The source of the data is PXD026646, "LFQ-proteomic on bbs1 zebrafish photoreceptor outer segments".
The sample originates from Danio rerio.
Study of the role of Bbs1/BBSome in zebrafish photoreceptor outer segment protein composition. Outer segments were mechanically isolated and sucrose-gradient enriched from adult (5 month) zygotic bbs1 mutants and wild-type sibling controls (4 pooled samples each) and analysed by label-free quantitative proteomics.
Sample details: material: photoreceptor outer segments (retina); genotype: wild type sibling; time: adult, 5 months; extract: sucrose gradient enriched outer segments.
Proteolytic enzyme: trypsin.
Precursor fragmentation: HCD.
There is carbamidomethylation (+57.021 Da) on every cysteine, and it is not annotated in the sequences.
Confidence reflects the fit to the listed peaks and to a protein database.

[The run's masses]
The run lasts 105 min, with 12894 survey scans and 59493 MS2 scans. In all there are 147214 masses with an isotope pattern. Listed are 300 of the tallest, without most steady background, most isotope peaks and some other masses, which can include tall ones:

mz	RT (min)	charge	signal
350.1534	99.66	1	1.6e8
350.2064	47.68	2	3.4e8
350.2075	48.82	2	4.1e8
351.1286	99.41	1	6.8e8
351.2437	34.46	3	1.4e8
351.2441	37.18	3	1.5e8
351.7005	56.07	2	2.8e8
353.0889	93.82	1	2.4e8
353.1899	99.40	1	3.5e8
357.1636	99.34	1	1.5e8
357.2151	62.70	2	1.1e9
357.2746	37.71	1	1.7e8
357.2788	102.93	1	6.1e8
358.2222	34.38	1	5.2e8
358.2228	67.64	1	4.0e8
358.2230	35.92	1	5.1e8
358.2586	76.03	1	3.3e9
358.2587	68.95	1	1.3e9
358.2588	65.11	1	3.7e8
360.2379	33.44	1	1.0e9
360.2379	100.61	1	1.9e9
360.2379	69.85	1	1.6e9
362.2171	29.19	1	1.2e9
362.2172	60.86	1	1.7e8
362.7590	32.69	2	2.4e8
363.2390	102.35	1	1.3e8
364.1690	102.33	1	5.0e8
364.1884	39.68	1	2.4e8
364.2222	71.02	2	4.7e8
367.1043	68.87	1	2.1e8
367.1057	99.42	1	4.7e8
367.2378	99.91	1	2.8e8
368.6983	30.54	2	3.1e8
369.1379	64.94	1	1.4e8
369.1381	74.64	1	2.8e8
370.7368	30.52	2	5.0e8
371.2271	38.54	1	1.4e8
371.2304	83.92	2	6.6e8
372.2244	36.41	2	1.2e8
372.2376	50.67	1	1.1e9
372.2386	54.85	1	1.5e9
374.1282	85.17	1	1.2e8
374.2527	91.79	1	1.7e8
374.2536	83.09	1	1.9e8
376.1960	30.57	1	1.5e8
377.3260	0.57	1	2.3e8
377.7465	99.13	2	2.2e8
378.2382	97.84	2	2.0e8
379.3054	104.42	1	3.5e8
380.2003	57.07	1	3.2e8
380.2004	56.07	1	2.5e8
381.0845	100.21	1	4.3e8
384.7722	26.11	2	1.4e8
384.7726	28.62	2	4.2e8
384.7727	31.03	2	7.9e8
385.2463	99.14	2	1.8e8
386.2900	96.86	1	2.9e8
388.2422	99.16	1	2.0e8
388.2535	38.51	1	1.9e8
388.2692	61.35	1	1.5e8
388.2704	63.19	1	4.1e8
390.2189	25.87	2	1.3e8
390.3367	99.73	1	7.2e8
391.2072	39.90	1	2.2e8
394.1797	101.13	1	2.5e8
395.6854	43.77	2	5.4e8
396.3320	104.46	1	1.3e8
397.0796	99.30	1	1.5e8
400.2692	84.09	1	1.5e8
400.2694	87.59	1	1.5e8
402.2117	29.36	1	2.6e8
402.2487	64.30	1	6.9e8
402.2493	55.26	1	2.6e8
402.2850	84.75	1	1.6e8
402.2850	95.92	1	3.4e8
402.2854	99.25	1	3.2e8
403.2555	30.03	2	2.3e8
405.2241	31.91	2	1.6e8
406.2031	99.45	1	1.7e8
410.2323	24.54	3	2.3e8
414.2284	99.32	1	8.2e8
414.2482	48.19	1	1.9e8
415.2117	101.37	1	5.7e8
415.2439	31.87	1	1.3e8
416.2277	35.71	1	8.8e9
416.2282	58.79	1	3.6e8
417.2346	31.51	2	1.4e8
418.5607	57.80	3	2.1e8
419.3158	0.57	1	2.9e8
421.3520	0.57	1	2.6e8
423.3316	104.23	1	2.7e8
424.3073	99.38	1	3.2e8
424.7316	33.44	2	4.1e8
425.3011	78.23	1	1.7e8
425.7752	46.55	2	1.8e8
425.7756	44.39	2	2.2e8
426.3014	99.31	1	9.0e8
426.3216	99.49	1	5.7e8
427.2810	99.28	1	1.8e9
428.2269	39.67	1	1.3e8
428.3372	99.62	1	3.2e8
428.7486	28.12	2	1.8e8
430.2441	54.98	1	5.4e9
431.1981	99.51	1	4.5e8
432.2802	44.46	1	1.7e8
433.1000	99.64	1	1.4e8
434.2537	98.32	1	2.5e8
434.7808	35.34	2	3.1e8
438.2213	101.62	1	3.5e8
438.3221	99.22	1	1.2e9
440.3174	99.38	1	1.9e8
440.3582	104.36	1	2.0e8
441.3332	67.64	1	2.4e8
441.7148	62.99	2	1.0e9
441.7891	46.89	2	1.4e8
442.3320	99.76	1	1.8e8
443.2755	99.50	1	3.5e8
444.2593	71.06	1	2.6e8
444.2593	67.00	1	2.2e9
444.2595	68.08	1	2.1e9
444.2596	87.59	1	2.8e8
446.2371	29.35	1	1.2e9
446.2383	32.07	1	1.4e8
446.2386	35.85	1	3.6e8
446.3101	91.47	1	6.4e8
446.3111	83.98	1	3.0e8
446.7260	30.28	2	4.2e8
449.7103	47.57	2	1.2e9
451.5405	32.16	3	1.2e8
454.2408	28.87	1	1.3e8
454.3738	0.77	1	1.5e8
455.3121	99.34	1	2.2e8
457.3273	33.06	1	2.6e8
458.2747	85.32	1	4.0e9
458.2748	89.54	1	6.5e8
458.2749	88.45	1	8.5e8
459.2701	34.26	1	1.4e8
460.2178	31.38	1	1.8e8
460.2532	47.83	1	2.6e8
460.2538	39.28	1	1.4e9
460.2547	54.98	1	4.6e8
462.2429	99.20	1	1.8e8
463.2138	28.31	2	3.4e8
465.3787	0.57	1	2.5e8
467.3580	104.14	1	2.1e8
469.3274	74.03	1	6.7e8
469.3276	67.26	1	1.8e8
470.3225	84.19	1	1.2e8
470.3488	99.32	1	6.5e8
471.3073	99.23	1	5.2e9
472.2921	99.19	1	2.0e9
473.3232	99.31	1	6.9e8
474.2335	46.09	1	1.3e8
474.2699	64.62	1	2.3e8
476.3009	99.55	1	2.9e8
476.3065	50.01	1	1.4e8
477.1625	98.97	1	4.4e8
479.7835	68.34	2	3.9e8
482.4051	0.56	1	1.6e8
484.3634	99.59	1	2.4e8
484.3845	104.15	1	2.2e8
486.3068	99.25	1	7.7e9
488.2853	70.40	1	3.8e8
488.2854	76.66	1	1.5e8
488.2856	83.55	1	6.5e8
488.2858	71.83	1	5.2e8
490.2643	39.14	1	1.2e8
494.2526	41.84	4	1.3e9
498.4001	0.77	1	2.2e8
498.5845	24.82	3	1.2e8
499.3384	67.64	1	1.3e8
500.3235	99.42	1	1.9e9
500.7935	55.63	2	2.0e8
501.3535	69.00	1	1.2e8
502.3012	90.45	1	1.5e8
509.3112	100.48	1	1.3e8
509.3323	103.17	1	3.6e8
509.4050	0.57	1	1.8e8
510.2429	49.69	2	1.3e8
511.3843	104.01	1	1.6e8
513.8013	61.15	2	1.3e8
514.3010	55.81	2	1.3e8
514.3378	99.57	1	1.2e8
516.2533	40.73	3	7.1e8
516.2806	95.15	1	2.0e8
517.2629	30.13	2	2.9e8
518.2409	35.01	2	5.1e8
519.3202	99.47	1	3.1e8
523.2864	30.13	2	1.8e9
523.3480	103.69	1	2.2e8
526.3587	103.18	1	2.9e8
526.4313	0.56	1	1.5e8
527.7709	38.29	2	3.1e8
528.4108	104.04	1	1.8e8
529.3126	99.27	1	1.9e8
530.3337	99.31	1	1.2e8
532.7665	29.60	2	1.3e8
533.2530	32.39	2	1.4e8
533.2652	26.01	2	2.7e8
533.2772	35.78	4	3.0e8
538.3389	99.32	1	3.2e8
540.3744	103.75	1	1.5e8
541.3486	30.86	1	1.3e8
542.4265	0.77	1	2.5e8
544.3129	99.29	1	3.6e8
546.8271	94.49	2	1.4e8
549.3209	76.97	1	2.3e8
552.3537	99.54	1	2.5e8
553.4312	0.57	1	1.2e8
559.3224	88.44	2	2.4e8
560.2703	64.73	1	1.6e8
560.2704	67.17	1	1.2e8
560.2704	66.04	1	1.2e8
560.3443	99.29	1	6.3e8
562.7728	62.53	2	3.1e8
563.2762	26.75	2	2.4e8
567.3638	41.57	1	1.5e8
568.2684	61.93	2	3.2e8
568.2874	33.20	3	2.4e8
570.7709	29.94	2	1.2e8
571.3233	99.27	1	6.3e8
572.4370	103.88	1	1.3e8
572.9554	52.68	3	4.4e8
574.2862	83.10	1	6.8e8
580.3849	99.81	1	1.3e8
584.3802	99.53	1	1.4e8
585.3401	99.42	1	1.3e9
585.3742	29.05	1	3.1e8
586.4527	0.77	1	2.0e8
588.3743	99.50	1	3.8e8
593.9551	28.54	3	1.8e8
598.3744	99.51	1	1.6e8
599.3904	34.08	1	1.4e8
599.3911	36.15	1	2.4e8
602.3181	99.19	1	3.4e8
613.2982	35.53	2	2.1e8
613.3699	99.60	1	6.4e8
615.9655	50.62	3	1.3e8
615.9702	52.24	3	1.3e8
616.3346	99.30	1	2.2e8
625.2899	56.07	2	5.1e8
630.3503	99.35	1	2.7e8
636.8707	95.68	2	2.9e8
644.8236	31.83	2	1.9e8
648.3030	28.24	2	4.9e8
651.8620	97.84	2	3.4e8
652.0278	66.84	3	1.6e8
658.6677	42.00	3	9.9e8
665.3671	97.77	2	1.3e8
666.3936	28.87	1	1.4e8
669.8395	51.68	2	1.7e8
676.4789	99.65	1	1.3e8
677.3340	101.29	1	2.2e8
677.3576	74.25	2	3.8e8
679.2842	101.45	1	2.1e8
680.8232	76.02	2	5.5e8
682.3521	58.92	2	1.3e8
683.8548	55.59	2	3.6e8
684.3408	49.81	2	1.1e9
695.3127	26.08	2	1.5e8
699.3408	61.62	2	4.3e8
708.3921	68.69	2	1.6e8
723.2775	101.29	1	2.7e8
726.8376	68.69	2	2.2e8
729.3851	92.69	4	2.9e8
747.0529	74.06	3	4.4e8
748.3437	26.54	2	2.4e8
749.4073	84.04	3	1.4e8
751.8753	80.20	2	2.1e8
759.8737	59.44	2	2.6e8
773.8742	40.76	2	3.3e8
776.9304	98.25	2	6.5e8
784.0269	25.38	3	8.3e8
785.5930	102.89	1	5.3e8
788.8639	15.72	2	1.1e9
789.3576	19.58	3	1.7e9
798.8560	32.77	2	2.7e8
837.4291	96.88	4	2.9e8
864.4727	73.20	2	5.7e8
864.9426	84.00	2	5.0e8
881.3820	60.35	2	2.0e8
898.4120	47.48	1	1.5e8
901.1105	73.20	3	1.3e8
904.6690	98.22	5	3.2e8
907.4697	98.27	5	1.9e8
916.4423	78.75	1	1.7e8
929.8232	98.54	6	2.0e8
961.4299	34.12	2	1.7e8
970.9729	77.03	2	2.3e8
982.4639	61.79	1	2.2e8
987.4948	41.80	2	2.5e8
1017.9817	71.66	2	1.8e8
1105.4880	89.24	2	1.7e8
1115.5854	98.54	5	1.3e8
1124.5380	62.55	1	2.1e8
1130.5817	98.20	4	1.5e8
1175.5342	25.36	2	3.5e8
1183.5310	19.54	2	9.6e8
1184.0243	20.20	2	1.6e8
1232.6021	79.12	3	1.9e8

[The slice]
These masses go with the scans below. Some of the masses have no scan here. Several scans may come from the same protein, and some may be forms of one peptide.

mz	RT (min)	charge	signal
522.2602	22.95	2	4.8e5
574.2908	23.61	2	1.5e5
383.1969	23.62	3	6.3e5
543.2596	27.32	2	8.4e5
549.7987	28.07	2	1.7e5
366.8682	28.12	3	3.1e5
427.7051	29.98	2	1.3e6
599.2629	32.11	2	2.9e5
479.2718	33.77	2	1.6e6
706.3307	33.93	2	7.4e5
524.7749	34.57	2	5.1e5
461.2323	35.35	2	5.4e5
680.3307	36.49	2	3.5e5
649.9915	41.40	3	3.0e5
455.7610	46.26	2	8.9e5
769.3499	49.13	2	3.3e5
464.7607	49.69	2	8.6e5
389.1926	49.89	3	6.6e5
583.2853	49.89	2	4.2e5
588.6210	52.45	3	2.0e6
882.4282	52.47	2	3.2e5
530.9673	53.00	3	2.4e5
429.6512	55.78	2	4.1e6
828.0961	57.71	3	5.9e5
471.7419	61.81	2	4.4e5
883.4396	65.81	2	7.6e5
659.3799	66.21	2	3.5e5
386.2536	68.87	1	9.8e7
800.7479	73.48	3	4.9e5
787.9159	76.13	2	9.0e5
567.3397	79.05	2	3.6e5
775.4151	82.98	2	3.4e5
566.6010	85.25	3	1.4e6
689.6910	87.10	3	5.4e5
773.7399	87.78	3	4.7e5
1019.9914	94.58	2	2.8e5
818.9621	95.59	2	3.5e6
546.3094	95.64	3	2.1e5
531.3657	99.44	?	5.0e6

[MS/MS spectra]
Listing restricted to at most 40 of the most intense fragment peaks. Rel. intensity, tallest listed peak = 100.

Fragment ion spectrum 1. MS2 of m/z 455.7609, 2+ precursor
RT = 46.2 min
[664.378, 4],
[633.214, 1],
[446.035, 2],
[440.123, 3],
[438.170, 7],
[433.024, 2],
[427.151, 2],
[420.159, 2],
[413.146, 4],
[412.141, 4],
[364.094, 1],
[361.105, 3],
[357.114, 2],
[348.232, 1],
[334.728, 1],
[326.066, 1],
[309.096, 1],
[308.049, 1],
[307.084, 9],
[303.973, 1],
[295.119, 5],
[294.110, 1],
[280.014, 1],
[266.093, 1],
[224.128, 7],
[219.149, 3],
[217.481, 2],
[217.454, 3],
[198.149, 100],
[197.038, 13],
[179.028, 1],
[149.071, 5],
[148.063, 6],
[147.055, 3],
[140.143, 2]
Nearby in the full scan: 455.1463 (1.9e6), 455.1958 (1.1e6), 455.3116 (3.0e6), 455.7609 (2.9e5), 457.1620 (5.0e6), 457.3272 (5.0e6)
Interpreted peaks: 664.378 [y5] | 219.149 [a2]
Hits:
  FVDVFRK, probability 0.60
From: Cytochrome b-c1 complex subunit 7 (uqcrb, Q4VBV1), if the peptide is right

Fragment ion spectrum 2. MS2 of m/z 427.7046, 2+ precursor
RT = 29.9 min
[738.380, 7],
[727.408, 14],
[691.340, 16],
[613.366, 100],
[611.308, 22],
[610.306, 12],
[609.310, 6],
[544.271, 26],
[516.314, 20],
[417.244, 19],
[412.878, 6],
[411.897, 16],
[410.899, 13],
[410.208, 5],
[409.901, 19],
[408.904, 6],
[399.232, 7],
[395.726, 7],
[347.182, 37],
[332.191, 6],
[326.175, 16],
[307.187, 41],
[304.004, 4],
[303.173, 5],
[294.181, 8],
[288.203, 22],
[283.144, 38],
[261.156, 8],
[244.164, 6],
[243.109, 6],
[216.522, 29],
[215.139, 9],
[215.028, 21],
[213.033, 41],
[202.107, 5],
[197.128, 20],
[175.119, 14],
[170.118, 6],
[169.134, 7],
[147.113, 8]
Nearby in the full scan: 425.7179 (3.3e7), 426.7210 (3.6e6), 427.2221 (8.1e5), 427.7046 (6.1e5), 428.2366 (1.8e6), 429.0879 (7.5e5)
Interpreted peaks: 147.113 [y1] | 261.156 [y3] | 332.191 [y4] | 544.271 [y6] | 691.340 [y7] | 283.144 [a2]
Hits:
  YFDPAGGK, probability 0.99
From: Elongation factor 2b (eef2b, Q6P3J5)

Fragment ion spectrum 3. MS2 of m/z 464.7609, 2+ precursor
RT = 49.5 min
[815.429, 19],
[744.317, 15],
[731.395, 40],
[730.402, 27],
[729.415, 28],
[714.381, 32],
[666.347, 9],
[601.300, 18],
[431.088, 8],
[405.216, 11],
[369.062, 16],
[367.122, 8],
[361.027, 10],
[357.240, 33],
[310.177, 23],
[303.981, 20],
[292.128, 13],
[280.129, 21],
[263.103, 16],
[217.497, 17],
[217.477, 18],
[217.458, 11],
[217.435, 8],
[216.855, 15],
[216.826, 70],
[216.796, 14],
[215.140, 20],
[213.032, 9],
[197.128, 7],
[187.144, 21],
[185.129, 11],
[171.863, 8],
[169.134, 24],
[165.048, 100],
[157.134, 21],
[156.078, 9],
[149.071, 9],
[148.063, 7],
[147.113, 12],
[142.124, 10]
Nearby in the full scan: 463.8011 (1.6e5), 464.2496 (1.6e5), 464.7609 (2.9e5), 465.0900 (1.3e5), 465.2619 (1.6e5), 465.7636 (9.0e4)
Interpreted peaks: 147.113 [y1] | 310.177 [y2] | 601.300 [y4] | 714.381 [y5] | 815.429 [y6] | 215.140 [b2] | 197.128 [b2-H2O] | 187.144 [a2]
Hits:
  LTLYQYK, probability 0.98
From: Prostaglandin E synthase 2 (ptges2, Q7ZUC7)

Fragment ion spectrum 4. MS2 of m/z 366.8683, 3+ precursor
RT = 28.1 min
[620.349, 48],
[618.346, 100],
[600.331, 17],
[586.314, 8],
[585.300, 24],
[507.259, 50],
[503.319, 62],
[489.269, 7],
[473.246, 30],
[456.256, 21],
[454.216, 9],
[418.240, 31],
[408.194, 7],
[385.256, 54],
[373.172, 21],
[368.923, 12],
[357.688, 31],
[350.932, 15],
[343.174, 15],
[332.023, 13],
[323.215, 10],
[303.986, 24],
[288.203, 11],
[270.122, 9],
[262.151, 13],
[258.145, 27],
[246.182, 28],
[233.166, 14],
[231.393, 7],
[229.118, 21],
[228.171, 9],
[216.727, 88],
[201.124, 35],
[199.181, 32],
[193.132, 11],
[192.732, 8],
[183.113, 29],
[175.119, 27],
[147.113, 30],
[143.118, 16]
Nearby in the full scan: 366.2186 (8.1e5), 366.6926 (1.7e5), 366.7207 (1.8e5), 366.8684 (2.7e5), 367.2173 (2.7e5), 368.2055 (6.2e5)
Interpreted peaks: 175.119 [y1] | 288.203 [y2] | 385.256 [y3] | 193.132 [y3^2] | 343.174 [b3] | 456.256 [b4] | 585.300 [b5]
Hits:
  GRELEEPIR, probability 0.99
From: Citramalyl-CoA lyase, mitochondrial (clybl, Q1JPT8)

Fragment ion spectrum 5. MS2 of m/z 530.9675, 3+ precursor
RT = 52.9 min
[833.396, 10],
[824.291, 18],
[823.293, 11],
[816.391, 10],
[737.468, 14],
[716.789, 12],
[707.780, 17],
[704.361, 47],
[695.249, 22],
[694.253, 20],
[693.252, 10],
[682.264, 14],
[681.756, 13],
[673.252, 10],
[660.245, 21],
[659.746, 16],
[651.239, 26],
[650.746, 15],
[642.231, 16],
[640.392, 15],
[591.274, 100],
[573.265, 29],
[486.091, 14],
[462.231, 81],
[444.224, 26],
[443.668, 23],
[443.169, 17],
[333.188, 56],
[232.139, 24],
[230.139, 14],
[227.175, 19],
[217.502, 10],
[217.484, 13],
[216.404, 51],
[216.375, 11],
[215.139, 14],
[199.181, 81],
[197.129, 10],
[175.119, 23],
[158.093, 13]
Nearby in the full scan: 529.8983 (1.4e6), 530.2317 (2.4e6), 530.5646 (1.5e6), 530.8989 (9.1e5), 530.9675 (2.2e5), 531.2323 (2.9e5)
Interpreted peaks: nothing assigned
Hits: no confident match

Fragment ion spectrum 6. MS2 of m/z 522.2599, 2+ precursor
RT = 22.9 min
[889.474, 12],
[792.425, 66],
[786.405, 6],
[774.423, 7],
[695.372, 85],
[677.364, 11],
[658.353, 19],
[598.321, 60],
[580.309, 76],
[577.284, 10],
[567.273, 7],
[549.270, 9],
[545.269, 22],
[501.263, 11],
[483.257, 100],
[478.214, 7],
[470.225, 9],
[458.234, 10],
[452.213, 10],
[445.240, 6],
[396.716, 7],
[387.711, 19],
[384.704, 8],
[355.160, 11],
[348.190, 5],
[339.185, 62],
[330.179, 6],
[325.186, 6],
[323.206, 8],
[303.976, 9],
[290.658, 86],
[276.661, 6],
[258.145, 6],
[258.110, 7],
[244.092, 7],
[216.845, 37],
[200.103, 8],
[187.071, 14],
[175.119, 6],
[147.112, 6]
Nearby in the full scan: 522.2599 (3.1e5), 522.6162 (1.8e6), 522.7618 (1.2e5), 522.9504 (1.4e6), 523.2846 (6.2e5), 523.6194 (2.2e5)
Interpreted peaks: 175.119 [y1] | 458.234 [y4] | 545.269 [y5] | 658.353 [y6] | 786.405 [y7] | 187.071 [b2] | 258.110 [b3] | 384.704 [y7-H2O^2]
Hits:
  GEAQLSPADR, probability 0.90
From: Elongation factor 2b (eef2b, Q6P3J5)
Apparently also in the isolation window: KPGEAPPPPPPPEQK (3+), giving 147.112 [y1] | 483.257 [b5] | 501.263 [y4] | 580.309 [b6] | 598.321 [y5] | 677.364 [b7] | 695.372 [y6] | 792.425 [y7] | 889.474 [y8]

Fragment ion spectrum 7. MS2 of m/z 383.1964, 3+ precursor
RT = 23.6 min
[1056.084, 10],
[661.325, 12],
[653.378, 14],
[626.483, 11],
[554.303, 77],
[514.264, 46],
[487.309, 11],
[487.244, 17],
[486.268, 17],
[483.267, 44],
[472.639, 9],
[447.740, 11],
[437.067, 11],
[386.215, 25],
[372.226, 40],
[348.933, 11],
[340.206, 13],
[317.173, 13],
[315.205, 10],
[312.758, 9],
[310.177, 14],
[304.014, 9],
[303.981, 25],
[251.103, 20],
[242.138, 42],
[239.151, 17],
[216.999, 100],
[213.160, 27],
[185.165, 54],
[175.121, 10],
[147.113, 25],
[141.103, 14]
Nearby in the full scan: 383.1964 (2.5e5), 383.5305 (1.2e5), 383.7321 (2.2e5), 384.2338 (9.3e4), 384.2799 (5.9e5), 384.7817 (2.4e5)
Interpreted peaks: 147.113 [y1] | 315.205 [y3] | 372.226 [y4] | 487.244 [y5] | 514.264 [b4] | 661.325 [b5] | 239.151 [b2-NH3] | 486.268 [a4]
Hits:
  VREEFDGPAK, probability 0.99
From: Splicing factor, proline- and glutamine-rich (sfpq, A0A8M1PEX4)
Apparently also in the isolation window: IVAPPGGR (2+), giving 175.121 [y1] | 213.160 [b2] | 386.215 [y4] | 483.267 [y5] | 554.303 [y6] | 653.378 [y7]

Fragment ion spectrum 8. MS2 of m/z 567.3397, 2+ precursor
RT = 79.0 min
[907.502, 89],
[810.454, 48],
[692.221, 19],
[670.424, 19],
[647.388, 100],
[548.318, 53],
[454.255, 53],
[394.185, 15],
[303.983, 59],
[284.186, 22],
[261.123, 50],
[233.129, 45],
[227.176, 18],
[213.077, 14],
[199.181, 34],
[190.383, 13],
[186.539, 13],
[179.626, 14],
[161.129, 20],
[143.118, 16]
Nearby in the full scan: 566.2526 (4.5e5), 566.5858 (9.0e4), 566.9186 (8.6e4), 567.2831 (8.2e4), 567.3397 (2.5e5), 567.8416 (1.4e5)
Interpreted peaks: 548.318 [y4] | 647.388 [y5] | 810.454 [y6] | 907.502 [y7] | 454.255 [y7^2] | 227.176 [b2] | 199.181 [a2] | 233.129 [internal PY-CO] | 261.123 [internal PY]
Hits:
  ILPYVYPIR, probability 0.99
From: Arachidonate--CoA ligase (slc27a4, Q567D7)

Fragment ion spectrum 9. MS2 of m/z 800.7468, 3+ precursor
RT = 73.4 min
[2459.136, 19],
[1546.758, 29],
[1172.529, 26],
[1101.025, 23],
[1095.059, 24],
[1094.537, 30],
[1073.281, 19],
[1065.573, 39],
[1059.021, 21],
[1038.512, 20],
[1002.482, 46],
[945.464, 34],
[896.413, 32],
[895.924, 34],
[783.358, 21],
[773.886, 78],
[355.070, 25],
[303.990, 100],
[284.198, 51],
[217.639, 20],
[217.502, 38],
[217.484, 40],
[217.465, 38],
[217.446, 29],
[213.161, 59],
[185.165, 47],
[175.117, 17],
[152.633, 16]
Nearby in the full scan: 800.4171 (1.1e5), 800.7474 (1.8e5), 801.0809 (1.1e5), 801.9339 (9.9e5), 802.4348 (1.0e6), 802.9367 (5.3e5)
Interpreted peaks: 1546.758 [y14] | 773.886 [y14^2] | 895.924 [y16^2] | 945.464 [y17^2] | 1002.482 [y18^2] | 1059.021 [y19^2] | 1094.537 [y20^2] | 213.161 [b2] | 284.198 [b3] | 185.165 [a2]
Hits:
  VIAINVEDPDSSSLNSIEDVRK, probability 0.90
From: inorganic diphosphatase (ppa2, A0A0R4IRJ2)

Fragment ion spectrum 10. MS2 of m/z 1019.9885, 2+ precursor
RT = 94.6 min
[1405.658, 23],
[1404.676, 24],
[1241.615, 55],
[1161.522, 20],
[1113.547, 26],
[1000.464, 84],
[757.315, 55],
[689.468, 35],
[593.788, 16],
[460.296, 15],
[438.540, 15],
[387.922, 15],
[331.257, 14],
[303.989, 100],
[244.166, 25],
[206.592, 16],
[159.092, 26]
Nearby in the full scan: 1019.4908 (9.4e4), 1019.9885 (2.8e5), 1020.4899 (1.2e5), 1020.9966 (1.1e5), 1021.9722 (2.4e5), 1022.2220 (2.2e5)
Interpreted peaks: 244.166 [y2] | 1000.464 [y8] | 1113.547 [y9] | 1241.615 [y11] | 1404.676 [y12] | 757.315 [internal PQTWED] | 159.092 [imm(W)]
Hits:
  GYIWNYGALPQTWEDPK with an M+1 precursor, probability 0.90
From: inorganic diphosphatase (ppa2, A0A0R4IRJ2)

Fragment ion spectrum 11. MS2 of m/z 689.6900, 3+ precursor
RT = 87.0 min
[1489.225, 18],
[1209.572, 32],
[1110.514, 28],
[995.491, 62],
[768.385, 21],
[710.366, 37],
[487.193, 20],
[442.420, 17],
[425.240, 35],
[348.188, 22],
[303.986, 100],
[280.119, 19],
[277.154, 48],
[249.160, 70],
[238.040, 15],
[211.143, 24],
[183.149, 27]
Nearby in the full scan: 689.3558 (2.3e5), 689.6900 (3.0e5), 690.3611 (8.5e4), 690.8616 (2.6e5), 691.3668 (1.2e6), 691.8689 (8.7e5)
Interpreted peaks: 995.491 [y8] | 1110.514 [y9] | 1209.572 [y10] | 710.366 [y12^2] | 277.154 [b2] | 348.188 [b3] | 249.160 [a2] | 183.149 [internal PI-CO] | 211.143 [internal PI] | 425.240 [internal DPIV]
Hits:
  YLAALDPIVDPEELNHTR with an M+1 precursor, probability 0.90
From: Carnitine O-acetyltransferase (crata, Q642H6)

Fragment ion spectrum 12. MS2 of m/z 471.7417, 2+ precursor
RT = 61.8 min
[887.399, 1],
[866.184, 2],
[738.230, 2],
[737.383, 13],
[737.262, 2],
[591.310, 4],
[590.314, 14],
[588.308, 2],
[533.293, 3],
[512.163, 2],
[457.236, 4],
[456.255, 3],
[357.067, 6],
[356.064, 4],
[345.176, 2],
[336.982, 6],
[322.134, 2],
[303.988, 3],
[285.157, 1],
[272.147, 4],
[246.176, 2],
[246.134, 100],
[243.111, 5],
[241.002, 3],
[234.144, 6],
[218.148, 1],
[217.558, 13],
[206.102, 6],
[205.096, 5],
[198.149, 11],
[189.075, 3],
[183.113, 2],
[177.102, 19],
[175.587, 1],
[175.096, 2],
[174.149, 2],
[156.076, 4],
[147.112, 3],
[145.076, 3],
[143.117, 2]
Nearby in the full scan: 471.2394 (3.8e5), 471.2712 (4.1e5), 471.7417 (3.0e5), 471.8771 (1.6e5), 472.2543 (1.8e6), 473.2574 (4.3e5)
Interpreted peaks: 147.112 [y1] | 234.144 [y2] | 533.293 [y5] | 590.314 [y6] | 737.383 [y7] | 205.096 [b2] | 345.176 [y3-H2O] | 177.102 [a2]
Hits:
  GFFGGLESK with an M+1 precursor, probability 0.99
From: Uncharacterized protein KIAA0513 homolog (kiaa0513, Q6GML0)

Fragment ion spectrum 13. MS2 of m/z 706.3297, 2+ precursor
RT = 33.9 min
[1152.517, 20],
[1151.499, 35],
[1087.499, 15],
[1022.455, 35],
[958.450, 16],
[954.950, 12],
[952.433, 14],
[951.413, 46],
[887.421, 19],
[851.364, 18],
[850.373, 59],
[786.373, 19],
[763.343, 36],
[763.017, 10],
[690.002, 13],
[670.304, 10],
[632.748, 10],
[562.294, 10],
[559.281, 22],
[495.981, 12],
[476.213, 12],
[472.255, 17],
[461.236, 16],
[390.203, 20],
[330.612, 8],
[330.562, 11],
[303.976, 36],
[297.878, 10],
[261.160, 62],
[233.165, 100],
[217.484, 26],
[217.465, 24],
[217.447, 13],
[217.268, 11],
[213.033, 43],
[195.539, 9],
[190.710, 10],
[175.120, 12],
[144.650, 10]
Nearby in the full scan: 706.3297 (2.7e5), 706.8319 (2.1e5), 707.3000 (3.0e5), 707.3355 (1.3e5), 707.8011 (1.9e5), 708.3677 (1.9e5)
Interpreted peaks: 175.120 [y1] | 472.255 [y4] | 559.281 [y5] | 763.343 [y7] | 850.373 [y8] | 951.413 [y9] | 476.213 [y9^2] | 1022.455 [y10] | 1151.499 [y11] | 261.160 [b2] | 390.203 [b3] | 461.236 [b4] | 562.294 [b5] | 786.373 [y8-CH4SO] | 887.421 [y9-CH4SO] | 1087.499 [y11-CH4SO] | 233.165 [a2]
Hits:
  FLEATSGM[+15.9949]SPAER, probability 0.99
From: Ubiquitin carboxyl-terminal hydrolase (uchl1, Q7ZTI4)

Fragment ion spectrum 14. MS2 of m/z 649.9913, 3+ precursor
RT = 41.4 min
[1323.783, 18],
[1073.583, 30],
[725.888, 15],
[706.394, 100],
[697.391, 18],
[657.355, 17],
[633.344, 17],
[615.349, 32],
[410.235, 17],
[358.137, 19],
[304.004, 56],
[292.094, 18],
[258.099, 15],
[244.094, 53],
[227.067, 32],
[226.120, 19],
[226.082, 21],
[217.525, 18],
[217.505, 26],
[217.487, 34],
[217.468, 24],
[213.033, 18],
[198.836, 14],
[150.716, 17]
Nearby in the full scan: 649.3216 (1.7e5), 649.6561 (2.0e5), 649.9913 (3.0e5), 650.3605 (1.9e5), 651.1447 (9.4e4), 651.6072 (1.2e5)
Interpreted peaks: nothing assigned
Hits: no confident match

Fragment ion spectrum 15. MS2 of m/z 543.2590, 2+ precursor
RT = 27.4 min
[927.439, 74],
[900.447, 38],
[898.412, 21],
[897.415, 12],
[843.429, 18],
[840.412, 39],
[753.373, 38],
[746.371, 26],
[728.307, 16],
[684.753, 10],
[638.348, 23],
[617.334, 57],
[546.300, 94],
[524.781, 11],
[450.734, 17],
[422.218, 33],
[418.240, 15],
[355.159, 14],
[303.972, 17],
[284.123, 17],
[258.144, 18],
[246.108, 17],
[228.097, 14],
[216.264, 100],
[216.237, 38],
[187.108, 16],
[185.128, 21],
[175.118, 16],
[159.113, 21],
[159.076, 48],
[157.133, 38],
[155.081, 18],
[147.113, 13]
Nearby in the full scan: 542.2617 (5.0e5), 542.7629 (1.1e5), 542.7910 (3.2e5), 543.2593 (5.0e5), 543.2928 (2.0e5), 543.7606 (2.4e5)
Interpreted peaks: 147.113 [y1] | 638.348 [y6] | 753.373 [y7] | 840.412 [y8] | 927.439 [y9] | 159.076 [b2] | 246.108 [b3] | 228.097 [b3-H2O]
Hits:
  SASSDSASFVK, probability 0.99
From: Carnitine O-acetyltransferase (crata, Q642H6)
Apparently also in the isolation window: ALGPEAGAAATR (2+), giving 175.118 [y1] | 185.128 [b2] | 418.240 [y4] | 546.300 [y6] | 617.334 [y7] | 843.429 [y9] | 900.447 [y10]

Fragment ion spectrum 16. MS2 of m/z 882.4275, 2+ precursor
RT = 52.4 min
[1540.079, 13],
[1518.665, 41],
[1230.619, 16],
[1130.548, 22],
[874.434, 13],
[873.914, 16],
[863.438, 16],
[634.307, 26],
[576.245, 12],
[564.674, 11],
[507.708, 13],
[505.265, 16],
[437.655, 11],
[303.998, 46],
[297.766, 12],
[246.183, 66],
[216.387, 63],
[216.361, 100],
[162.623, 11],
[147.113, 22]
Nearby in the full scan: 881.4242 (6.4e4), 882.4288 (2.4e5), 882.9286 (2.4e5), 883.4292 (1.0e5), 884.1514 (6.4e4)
Interpreted peaks: 147.113 [y1] | 246.183 [y2] | 505.265 [y5] | 634.307 [y6] | 1130.548 [b10] | 1518.665 [b14] | 873.914 [p-NH3^2]
Hits:
  LGLMRDDTIDEGSDVK, probability 0.90
From: Cytochrome b-c1 complex subunit 7 (uqcrb, Q4VBV1)

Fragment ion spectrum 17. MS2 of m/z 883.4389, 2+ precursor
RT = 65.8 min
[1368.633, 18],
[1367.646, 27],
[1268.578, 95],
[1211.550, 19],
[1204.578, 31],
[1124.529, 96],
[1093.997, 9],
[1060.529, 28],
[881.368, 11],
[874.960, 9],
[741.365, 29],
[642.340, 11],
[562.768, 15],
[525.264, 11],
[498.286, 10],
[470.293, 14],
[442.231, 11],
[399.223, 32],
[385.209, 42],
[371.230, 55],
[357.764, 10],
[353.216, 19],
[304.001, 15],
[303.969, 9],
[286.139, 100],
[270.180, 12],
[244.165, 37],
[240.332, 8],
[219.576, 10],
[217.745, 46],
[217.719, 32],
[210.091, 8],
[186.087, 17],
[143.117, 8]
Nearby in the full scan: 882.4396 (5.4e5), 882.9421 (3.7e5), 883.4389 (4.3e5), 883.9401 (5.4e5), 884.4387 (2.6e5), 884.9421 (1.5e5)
Interpreted peaks: 244.165 [y2] | 1124.529 [y10] | 562.768 [y10^2] | 1211.550 [y11] | 1268.578 [y12] | 1367.646 [y13] | 286.139 [b3] | 399.223 [b4] | 498.286 [b5] | 642.340 [b7] | 1060.529 [y10-CH4SO] | 1204.578 [y12-CH4SO] | 371.230 [a4] | 470.293 [a5] | 270.180 [internal GLV] | 385.209 [internal DGLV]
Hits:
  LDGLVGSPSGYM[+15.9949]ESLPK, probability 0.90
From: Nucleosome assembly protein 1-like 1 isoform X1 (nap1l1, A0A8M2BJ06)

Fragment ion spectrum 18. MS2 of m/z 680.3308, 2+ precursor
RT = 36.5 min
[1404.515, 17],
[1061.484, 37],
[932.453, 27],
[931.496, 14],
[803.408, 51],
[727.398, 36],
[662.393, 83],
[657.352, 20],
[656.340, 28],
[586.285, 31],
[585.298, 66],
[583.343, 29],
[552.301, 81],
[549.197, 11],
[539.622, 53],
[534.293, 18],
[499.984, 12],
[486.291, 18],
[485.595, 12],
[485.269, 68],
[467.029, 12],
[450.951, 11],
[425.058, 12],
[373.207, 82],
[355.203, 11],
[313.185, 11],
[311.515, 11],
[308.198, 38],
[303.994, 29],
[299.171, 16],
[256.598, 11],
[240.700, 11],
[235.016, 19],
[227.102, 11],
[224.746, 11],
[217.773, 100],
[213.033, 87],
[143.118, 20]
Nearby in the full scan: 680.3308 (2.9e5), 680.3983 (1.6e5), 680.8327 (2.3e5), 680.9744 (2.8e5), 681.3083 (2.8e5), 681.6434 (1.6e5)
Interpreted peaks: 585.298 [y5] | 656.340 [y6] | 803.408 [y7] | 932.453 [y8] | 1061.484 [y9] | 299.171 [b3] | 143.118 [a2]
Hits:
  AVQEEFAPSPER, probability 0.90
From: Citramalyl-CoA lyase, mitochondrial (clybl, Q1JPT8)

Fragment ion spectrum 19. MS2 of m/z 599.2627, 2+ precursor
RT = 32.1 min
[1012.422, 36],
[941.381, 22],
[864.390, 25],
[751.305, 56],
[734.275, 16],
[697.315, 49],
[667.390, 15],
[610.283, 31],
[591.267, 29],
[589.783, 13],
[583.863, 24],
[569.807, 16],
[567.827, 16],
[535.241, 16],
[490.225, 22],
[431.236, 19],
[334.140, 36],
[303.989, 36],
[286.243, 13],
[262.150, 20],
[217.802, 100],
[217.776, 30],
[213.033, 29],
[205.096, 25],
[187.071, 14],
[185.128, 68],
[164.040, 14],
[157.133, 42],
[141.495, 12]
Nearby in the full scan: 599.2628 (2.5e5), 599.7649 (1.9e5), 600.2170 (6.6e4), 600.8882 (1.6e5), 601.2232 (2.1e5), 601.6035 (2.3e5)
Interpreted peaks: 490.225 [y5] | 591.267 [y6] | 751.305 [y7] | 864.390 [y8] | 205.096 [b2] | 334.140 [b3] | 734.275 [y7-NH3]
Hits:
  FGELCTGDNGK, probability 0.99
From: Uncharacterized protein KIAA0513 homolog (kiaa0513, Q6GML0)

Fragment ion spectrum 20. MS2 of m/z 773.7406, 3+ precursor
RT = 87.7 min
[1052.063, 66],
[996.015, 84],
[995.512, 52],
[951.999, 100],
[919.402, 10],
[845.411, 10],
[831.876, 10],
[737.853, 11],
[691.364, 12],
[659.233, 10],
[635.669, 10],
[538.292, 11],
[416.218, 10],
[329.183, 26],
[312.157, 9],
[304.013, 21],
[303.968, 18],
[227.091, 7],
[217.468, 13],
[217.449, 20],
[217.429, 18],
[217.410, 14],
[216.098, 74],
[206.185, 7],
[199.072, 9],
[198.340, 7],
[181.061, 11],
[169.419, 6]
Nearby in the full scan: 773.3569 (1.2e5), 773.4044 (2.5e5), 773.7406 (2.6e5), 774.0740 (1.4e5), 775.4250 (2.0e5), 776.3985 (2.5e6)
Interpreted peaks: 538.292 [y4] | 951.999 [y17^2] | 995.512 [y18^2] | 1052.063 [y19^2] | 216.098 [b2] | 329.183 [b3] | 416.218 [b4] | 199.072 [b2-NH3] | 312.157 [b3-NH3] | 996.015 [y18^2 M+1]
Hits:
  SQLSPTELLERPSGGIDSYLR with an M+1 precursor, probability 0.60
From: Uncharacterized protein KIAA0513 homolog (kiaa0513, Q6GML0), if the peptide is right

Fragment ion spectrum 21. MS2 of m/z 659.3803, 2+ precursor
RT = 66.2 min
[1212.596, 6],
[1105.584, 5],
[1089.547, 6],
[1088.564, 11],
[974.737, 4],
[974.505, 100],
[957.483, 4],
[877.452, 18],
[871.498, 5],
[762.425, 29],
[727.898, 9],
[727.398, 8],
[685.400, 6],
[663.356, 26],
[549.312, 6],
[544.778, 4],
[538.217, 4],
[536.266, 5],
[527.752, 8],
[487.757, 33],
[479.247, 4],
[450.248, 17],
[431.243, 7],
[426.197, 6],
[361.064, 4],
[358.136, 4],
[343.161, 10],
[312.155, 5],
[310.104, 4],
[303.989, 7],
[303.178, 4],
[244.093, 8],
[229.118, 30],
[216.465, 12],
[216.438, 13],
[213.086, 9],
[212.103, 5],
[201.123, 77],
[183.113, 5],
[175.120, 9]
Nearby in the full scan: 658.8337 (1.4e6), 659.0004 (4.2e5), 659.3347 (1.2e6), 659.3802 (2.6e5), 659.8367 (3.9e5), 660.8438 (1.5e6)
Interpreted peaks: 175.120 [y1] | 685.400 [y6] | 871.498 [y8] | 1105.584 [y10] | 1088.564 [y10-NH3]
Hits:
  VLYASVLTAQPR, probability 0.90
From: a variant or close relative of Elongation factor 2b (eef2b, Q6P3J5)

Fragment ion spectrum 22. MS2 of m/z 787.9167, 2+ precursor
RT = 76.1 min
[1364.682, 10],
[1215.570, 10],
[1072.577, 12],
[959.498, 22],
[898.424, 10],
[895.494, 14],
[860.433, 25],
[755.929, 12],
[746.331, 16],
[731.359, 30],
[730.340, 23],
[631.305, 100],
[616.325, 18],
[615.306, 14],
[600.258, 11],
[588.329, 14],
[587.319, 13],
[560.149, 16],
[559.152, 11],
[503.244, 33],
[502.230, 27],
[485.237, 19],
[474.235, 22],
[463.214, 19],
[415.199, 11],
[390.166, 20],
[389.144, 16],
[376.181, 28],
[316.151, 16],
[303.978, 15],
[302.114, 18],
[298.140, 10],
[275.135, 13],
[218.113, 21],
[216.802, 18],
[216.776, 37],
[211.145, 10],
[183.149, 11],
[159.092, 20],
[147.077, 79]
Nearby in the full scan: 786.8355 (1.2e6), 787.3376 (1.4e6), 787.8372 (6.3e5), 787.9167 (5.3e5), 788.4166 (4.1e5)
Interpreted peaks: 860.433 [y7] | 959.498 [y8] | 1072.577 [y9] | 1364.682 [y11] | 211.145 [b2] | 503.244 [b4] | 616.325 [b5] | 895.494 [y8-CH4SO] | 485.237 [b4-H2O] | 183.149 [a2]
Hits:
  LPYEIVEVNPVM[+15.9949]R, probability 0.90
From: Prostaglandin E synthase 2 (ptges2, Q7ZUC7)

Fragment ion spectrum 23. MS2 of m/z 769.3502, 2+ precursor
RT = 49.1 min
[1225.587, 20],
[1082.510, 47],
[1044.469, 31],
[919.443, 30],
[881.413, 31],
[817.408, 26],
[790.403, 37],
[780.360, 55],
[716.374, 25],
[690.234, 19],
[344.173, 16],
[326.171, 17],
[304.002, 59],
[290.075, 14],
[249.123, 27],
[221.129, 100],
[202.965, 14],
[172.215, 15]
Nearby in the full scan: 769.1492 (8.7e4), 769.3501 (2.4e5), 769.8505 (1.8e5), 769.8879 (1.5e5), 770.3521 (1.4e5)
Interpreted peaks: 780.360 [y6] | 881.413 [y7] | 1044.469 [y8] | 249.123 [b2] | 817.408 [y7-CH4SO] | 221.129 [a2]
Hits:
  TFSGTYTPM[+15.9949]ELM[+15.9949]K, probability 0.90
From: C-terminal-binding protein 2 (ctbp2l, Q5BU17)

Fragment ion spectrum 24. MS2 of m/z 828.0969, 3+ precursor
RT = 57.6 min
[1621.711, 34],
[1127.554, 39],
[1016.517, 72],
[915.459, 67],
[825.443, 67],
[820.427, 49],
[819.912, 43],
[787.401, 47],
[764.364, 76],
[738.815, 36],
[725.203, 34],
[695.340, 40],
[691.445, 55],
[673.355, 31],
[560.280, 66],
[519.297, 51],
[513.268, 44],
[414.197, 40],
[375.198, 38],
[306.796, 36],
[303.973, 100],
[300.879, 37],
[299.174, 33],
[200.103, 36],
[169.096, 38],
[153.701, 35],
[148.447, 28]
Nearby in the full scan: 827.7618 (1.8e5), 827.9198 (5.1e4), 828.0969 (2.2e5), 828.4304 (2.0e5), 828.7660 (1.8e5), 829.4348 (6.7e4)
Interpreted peaks: 375.198 [y3] | 560.280 [y5] | 673.355 [y6] | 787.401 [y7] | 915.459 [y8] | 1016.517 [y9] | 200.103 [b3] | 299.174 [b4] | 825.443 [b9] | 1127.554 [y10-NH3] | 819.912 [y16-H2O^2] | 695.340 [b8-NH3] | 169.096 [internal PA] | 414.197 [internal AVEN] | 513.268 [internal PASSAV]
Hits:
  GAAVENAVIPASSAVQTQNINANNK with an M+1 precursor, probability 0.90
From: C-terminal-binding protein 2 (ctbp2l, Q5BU17)

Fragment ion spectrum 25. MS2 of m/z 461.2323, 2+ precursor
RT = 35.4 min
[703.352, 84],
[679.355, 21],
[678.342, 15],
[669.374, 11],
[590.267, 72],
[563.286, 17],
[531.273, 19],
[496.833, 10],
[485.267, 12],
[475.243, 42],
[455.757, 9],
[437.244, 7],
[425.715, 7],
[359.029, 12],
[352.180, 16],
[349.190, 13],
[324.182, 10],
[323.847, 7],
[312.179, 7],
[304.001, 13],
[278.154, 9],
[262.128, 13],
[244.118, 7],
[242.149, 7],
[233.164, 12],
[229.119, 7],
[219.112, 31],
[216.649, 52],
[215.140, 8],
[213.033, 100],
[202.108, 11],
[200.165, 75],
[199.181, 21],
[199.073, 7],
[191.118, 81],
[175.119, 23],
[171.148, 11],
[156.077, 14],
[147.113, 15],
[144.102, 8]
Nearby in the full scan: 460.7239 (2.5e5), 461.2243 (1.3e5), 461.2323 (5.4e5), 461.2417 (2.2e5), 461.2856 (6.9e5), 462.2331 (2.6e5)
Interpreted peaks: 175.119 [y1] | 312.179 [y2] | 475.243 [y3] | 590.267 [y4] | 703.352 [y5] | 352.180 [y5^2] | 425.715 [y6^2] | 219.112 [b2] | 191.118 [a2]
Hits:
  AFLDYHR, probability 0.99
From: Prostaglandin E synthase 2 (ptges2, Q7ZUC7)

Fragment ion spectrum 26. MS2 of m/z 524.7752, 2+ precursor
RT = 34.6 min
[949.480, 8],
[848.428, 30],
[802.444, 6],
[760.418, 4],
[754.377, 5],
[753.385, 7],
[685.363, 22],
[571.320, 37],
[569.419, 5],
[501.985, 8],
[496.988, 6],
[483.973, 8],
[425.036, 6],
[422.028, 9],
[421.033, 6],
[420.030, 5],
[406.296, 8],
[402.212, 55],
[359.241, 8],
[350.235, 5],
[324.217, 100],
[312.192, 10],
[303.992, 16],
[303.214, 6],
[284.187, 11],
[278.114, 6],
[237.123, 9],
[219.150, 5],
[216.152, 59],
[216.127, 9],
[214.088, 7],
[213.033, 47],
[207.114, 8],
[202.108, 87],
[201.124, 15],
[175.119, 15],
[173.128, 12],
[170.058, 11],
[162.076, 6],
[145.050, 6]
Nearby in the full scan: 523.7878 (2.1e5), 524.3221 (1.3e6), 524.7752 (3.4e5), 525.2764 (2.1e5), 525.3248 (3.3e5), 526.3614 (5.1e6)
Interpreted peaks: 175.119 [y1] | 359.241 [y3] | 571.320 [y5] | 685.363 [y6] | 848.428 [y7] | 949.480 [y8] | 201.124 [b2] | 173.128 [a2]
Hits:
  VTYNPDAIR, probability 0.99
From: L-threonine 3-dehydrogenase, mitochondrial (tdh2, A5PLC4)

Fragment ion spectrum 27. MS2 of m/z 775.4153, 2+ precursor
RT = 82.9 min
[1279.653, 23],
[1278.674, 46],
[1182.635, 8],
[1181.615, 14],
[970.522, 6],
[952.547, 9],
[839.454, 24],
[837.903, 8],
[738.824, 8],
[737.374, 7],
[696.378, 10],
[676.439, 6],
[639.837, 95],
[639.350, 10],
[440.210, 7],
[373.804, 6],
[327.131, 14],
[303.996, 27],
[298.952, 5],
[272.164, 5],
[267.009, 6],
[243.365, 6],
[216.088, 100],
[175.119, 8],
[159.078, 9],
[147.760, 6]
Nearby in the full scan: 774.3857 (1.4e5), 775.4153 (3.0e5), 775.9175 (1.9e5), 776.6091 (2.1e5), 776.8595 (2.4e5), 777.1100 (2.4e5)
Interpreted peaks: 175.119 [y1] | 639.350 [y5] | 839.454 [y7] | 952.547 [y8] | 1181.615 [y11] | 1278.674 [y12] | 639.837 [y12^2] | 696.378 [y13^2] | 159.078 [b2] | 272.164 [b3] | 327.131 [internal PGGD] | 440.210 [internal PGGDI]
Hits:
  SALPGGDISLYTLSR, probability 0.99
From: Calcium channel, voltage-dependent, gamma subunit 8b (cacng8b, E9QCW1)

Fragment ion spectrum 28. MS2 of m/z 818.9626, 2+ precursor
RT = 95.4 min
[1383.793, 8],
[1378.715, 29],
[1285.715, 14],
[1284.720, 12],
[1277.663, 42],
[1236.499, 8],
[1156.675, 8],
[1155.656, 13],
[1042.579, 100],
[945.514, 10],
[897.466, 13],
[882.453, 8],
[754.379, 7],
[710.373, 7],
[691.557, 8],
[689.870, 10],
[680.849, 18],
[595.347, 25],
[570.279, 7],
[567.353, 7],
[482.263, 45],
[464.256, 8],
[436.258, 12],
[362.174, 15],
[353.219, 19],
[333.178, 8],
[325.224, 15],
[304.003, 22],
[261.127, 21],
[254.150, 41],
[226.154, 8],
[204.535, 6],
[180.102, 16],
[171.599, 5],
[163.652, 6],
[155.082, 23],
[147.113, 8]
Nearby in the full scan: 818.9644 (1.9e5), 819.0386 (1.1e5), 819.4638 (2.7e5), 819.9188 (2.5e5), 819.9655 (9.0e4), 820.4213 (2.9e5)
Interpreted peaks: 147.113 [y1] | 945.514 [y8] | 1042.579 [y9] | 1155.656 [y10] | 1284.720 [y11] | 1383.793 [y12] | 155.082 [b2] | 254.150 [b3] | 353.219 [b4] | 482.263 [b5] | 595.347 [b6] | 464.256 [b5-H2O] | 226.154 [a3] | 325.224 [a4] | 567.353 [a6] | 570.279 [internal PTLEE] | 1285.715 [y11 M+1]
Hits:
  PGVVEIPTLEELNVK, probability 0.99
From: NADH dehydrogenase [ubiquinone] 1 alpha subcomplex subunit 8 (ndufa8, Q6PC22)

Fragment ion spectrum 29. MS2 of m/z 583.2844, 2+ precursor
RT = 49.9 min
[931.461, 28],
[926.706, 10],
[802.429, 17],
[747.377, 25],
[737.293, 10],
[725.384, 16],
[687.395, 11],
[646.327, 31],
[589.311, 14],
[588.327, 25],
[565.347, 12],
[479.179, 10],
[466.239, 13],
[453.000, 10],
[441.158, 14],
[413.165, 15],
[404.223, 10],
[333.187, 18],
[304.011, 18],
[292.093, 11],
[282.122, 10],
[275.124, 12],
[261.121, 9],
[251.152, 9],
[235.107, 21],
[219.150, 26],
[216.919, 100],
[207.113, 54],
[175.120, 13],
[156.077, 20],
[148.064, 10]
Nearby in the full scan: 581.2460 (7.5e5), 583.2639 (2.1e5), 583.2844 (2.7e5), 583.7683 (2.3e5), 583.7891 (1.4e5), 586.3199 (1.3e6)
Interpreted peaks: 175.120 [y1] | 588.327 [y4] | 687.395 [y5] | 802.429 [y6] | 931.461 [y7] | 466.239 [y7^2] | 235.107 [b2] | 479.179 [b4] | 207.113 [a2]
Hits:
  SFEDVHLYR, probability 0.99
From: a variant or close relative of small monomeric GTPase (kras, Q6AZA4)

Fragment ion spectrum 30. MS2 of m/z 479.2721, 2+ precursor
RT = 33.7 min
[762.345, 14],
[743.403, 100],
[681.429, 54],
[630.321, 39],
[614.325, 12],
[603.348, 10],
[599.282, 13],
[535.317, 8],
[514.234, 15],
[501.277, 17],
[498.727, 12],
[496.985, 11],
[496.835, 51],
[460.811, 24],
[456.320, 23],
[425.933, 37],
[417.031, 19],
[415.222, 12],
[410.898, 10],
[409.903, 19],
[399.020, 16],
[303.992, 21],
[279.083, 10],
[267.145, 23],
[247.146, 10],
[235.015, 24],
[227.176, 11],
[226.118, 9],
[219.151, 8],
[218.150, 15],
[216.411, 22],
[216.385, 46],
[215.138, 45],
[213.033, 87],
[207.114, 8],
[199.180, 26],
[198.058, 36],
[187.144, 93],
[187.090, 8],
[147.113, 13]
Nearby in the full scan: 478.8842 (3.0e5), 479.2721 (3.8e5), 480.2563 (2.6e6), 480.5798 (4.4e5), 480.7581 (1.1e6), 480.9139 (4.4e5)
Interpreted peaks: 501.277 [y4] | 630.321 [y5] | 743.403 [y6] | 215.138 [b2] | 187.144 [a2]
Hits:
  TLLEQTPR, probability 0.90
From: Carnitine O-acetyltransferase (crata, Q642H6)

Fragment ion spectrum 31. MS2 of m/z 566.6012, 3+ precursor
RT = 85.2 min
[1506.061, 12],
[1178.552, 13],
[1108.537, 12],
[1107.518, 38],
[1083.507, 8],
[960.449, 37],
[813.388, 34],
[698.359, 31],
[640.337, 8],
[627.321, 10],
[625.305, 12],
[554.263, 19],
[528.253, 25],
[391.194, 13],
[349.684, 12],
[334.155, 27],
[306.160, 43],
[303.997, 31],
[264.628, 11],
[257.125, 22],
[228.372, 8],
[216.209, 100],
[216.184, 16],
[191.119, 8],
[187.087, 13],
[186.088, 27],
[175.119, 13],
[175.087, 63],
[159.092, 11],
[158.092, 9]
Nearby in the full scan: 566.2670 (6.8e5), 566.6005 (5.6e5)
Interpreted peaks: 175.119 [y1] | 391.194 [y3] | 528.253 [y4] | 264.628 [y4^2] | 627.321 [y5] | 698.359 [y6] | 349.684 [y6^2] | 813.388 [y7] | 960.449 [y8] | 1107.518 [y9] | 554.263 [y9^2] | 1178.552 [y10] | 625.305 [y11^2] | 334.155 [b2] | 158.092 [y1-NH3] | 306.160 [a2] | 186.088 [internal NA] | 257.125 [internal NAA] | 159.092 [imm(W)]
Hits:
  FWNAAFFDAVHSER with an M+1 precursor, probability 0.99
From: Uncharacterized protein KIAA0513 homolog (kiaa0513, Q6GML0)

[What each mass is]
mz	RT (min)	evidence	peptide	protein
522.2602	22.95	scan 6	GEAQLSPADR	eef2b
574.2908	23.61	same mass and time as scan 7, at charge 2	VREEFDGPAK	sfpq
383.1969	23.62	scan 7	VREEFDGPAK	sfpq
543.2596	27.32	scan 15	SASSDSASFVK	crata
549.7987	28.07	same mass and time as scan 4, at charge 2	GRELEEPIR	clybl
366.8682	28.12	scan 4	GRELEEPIR	clybl
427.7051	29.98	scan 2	YFDPAGGK	eef2b
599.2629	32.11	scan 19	FGELCTGDNGK	Uncharacterized protein KIAA0513 homolog (Q6GML0)
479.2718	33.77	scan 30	TLLEQTPR	crata
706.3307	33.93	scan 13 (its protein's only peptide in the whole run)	FLEATSGM[+15.9949]SPAER	uchl1 (rests on one peptide)
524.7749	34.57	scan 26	VTYNPDAIR	tdh2
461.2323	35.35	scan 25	AFLDYHR	ptges2
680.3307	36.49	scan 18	AVQEEFAPSPER	clybl
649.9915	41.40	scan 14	not assigned	-
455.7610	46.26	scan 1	FVDVFRK (uncertain)	uqcrb, if the peptide is right
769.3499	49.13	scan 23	TFSGTYTPM[+15.9949]ELM[+15.9949]K	ctbp2l
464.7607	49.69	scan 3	LTLYQYK	ptges2
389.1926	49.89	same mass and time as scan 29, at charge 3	SFEDVHLYR	a variant or close relative of kras
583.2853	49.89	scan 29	SFEDVHLYR	a variant or close relative of kras
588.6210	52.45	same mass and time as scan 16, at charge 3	LGLMRDDTIDEGSDVK	uqcrb
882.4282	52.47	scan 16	LGLMRDDTIDEGSDVK	uqcrb
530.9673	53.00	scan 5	not assigned	-
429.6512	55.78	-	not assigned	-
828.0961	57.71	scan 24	GAAVENAVIPASSAVQTQNINANNK with an M+1 precursor	ctbp2l
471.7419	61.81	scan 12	GFFGGLESK with an M+1 precursor	Uncharacterized protein KIAA0513 homolog (Q6GML0)
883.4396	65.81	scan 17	LDGLVGSPSGYM[+15.9949]ESLPK	nap1l1
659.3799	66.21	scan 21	VLYASVLTAQPR	a variant or close relative of eef2b
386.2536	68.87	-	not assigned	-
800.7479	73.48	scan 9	VIAINVEDPDSSSLNSIEDVRK	ppa2
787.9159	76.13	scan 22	LPYEIVEVNPVM[+15.9949]R	ptges2
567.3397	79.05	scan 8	ILPYVYPIR	slc27a4
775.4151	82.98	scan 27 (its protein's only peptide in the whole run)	SALPGGDISLYTLSR	cacng8b (rests on one peptide)
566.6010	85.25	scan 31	FWNAAFFDAVHSER with an M+1 precursor	Uncharacterized protein KIAA0513 homolog (Q6GML0)
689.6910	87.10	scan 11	YLAALDPIVDPEELNHTR with an M+1 precursor	crata
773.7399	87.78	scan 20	SQLSPTELLERPSGGIDSYLR with an M+1 precursor (uncertain)	Uncharacterized protein KIAA0513 homolog (Q6GML0), if the peptide is right
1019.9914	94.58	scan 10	GYIWNYGALPQTWEDPK with an M+1 precursor	ppa2
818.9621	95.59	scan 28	PGVVEIPTLEELNVK	ndufa8
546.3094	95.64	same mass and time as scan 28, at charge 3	PGVVEIPTLEELNVK	ndufa8
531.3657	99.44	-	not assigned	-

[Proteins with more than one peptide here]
- Scans 2, 6 and 21: 3 peptides of Elongation factor 2b (eef2b, Q6P3J5) or of its close relatives.
- Scans 3, 22 and 25: 3 peptides of Prostaglandin E synthase 2 (ptges2, Q7ZUC7). These scans cover residues 107-113 and 123-142 of its 377 residues.
- Scans 4 and 18: 2 peptides of Citramalyl-CoA lyase, mitochondrial (clybl, Q1JPT8). These scans cover residues 160-168 and 282-293 of its 343 residues.
- Scans 9 and 10: 2 peptides of inorganic diphosphatase (ppa2, A0A0R4IRJ2). These scans cover residues 142-158 and 209-230 of its 339 residues.
- Scans 11, 15 and 30: 3 peptides of Carnitine O-acetyltransferase (crata, Q642H6). These scans cover residues 55-72, 475-485 and 621-628 of its 631 residues.
- Scans 12, 19 and 31: 3 peptides of Uncharacterized protein KIAA0513 homolog (kiaa0513, Q6GML0). These scans cover residues 135-145, 256-264 and 319-332 of its 424 residues. Scan 20 may belong here too.
- Scans 23 and 24: 2 peptides of C-terminal-binding protein 2 (ctbp2l, Q5BU17). These scans cover residues 396-408 and 432-456 of its 860 residues.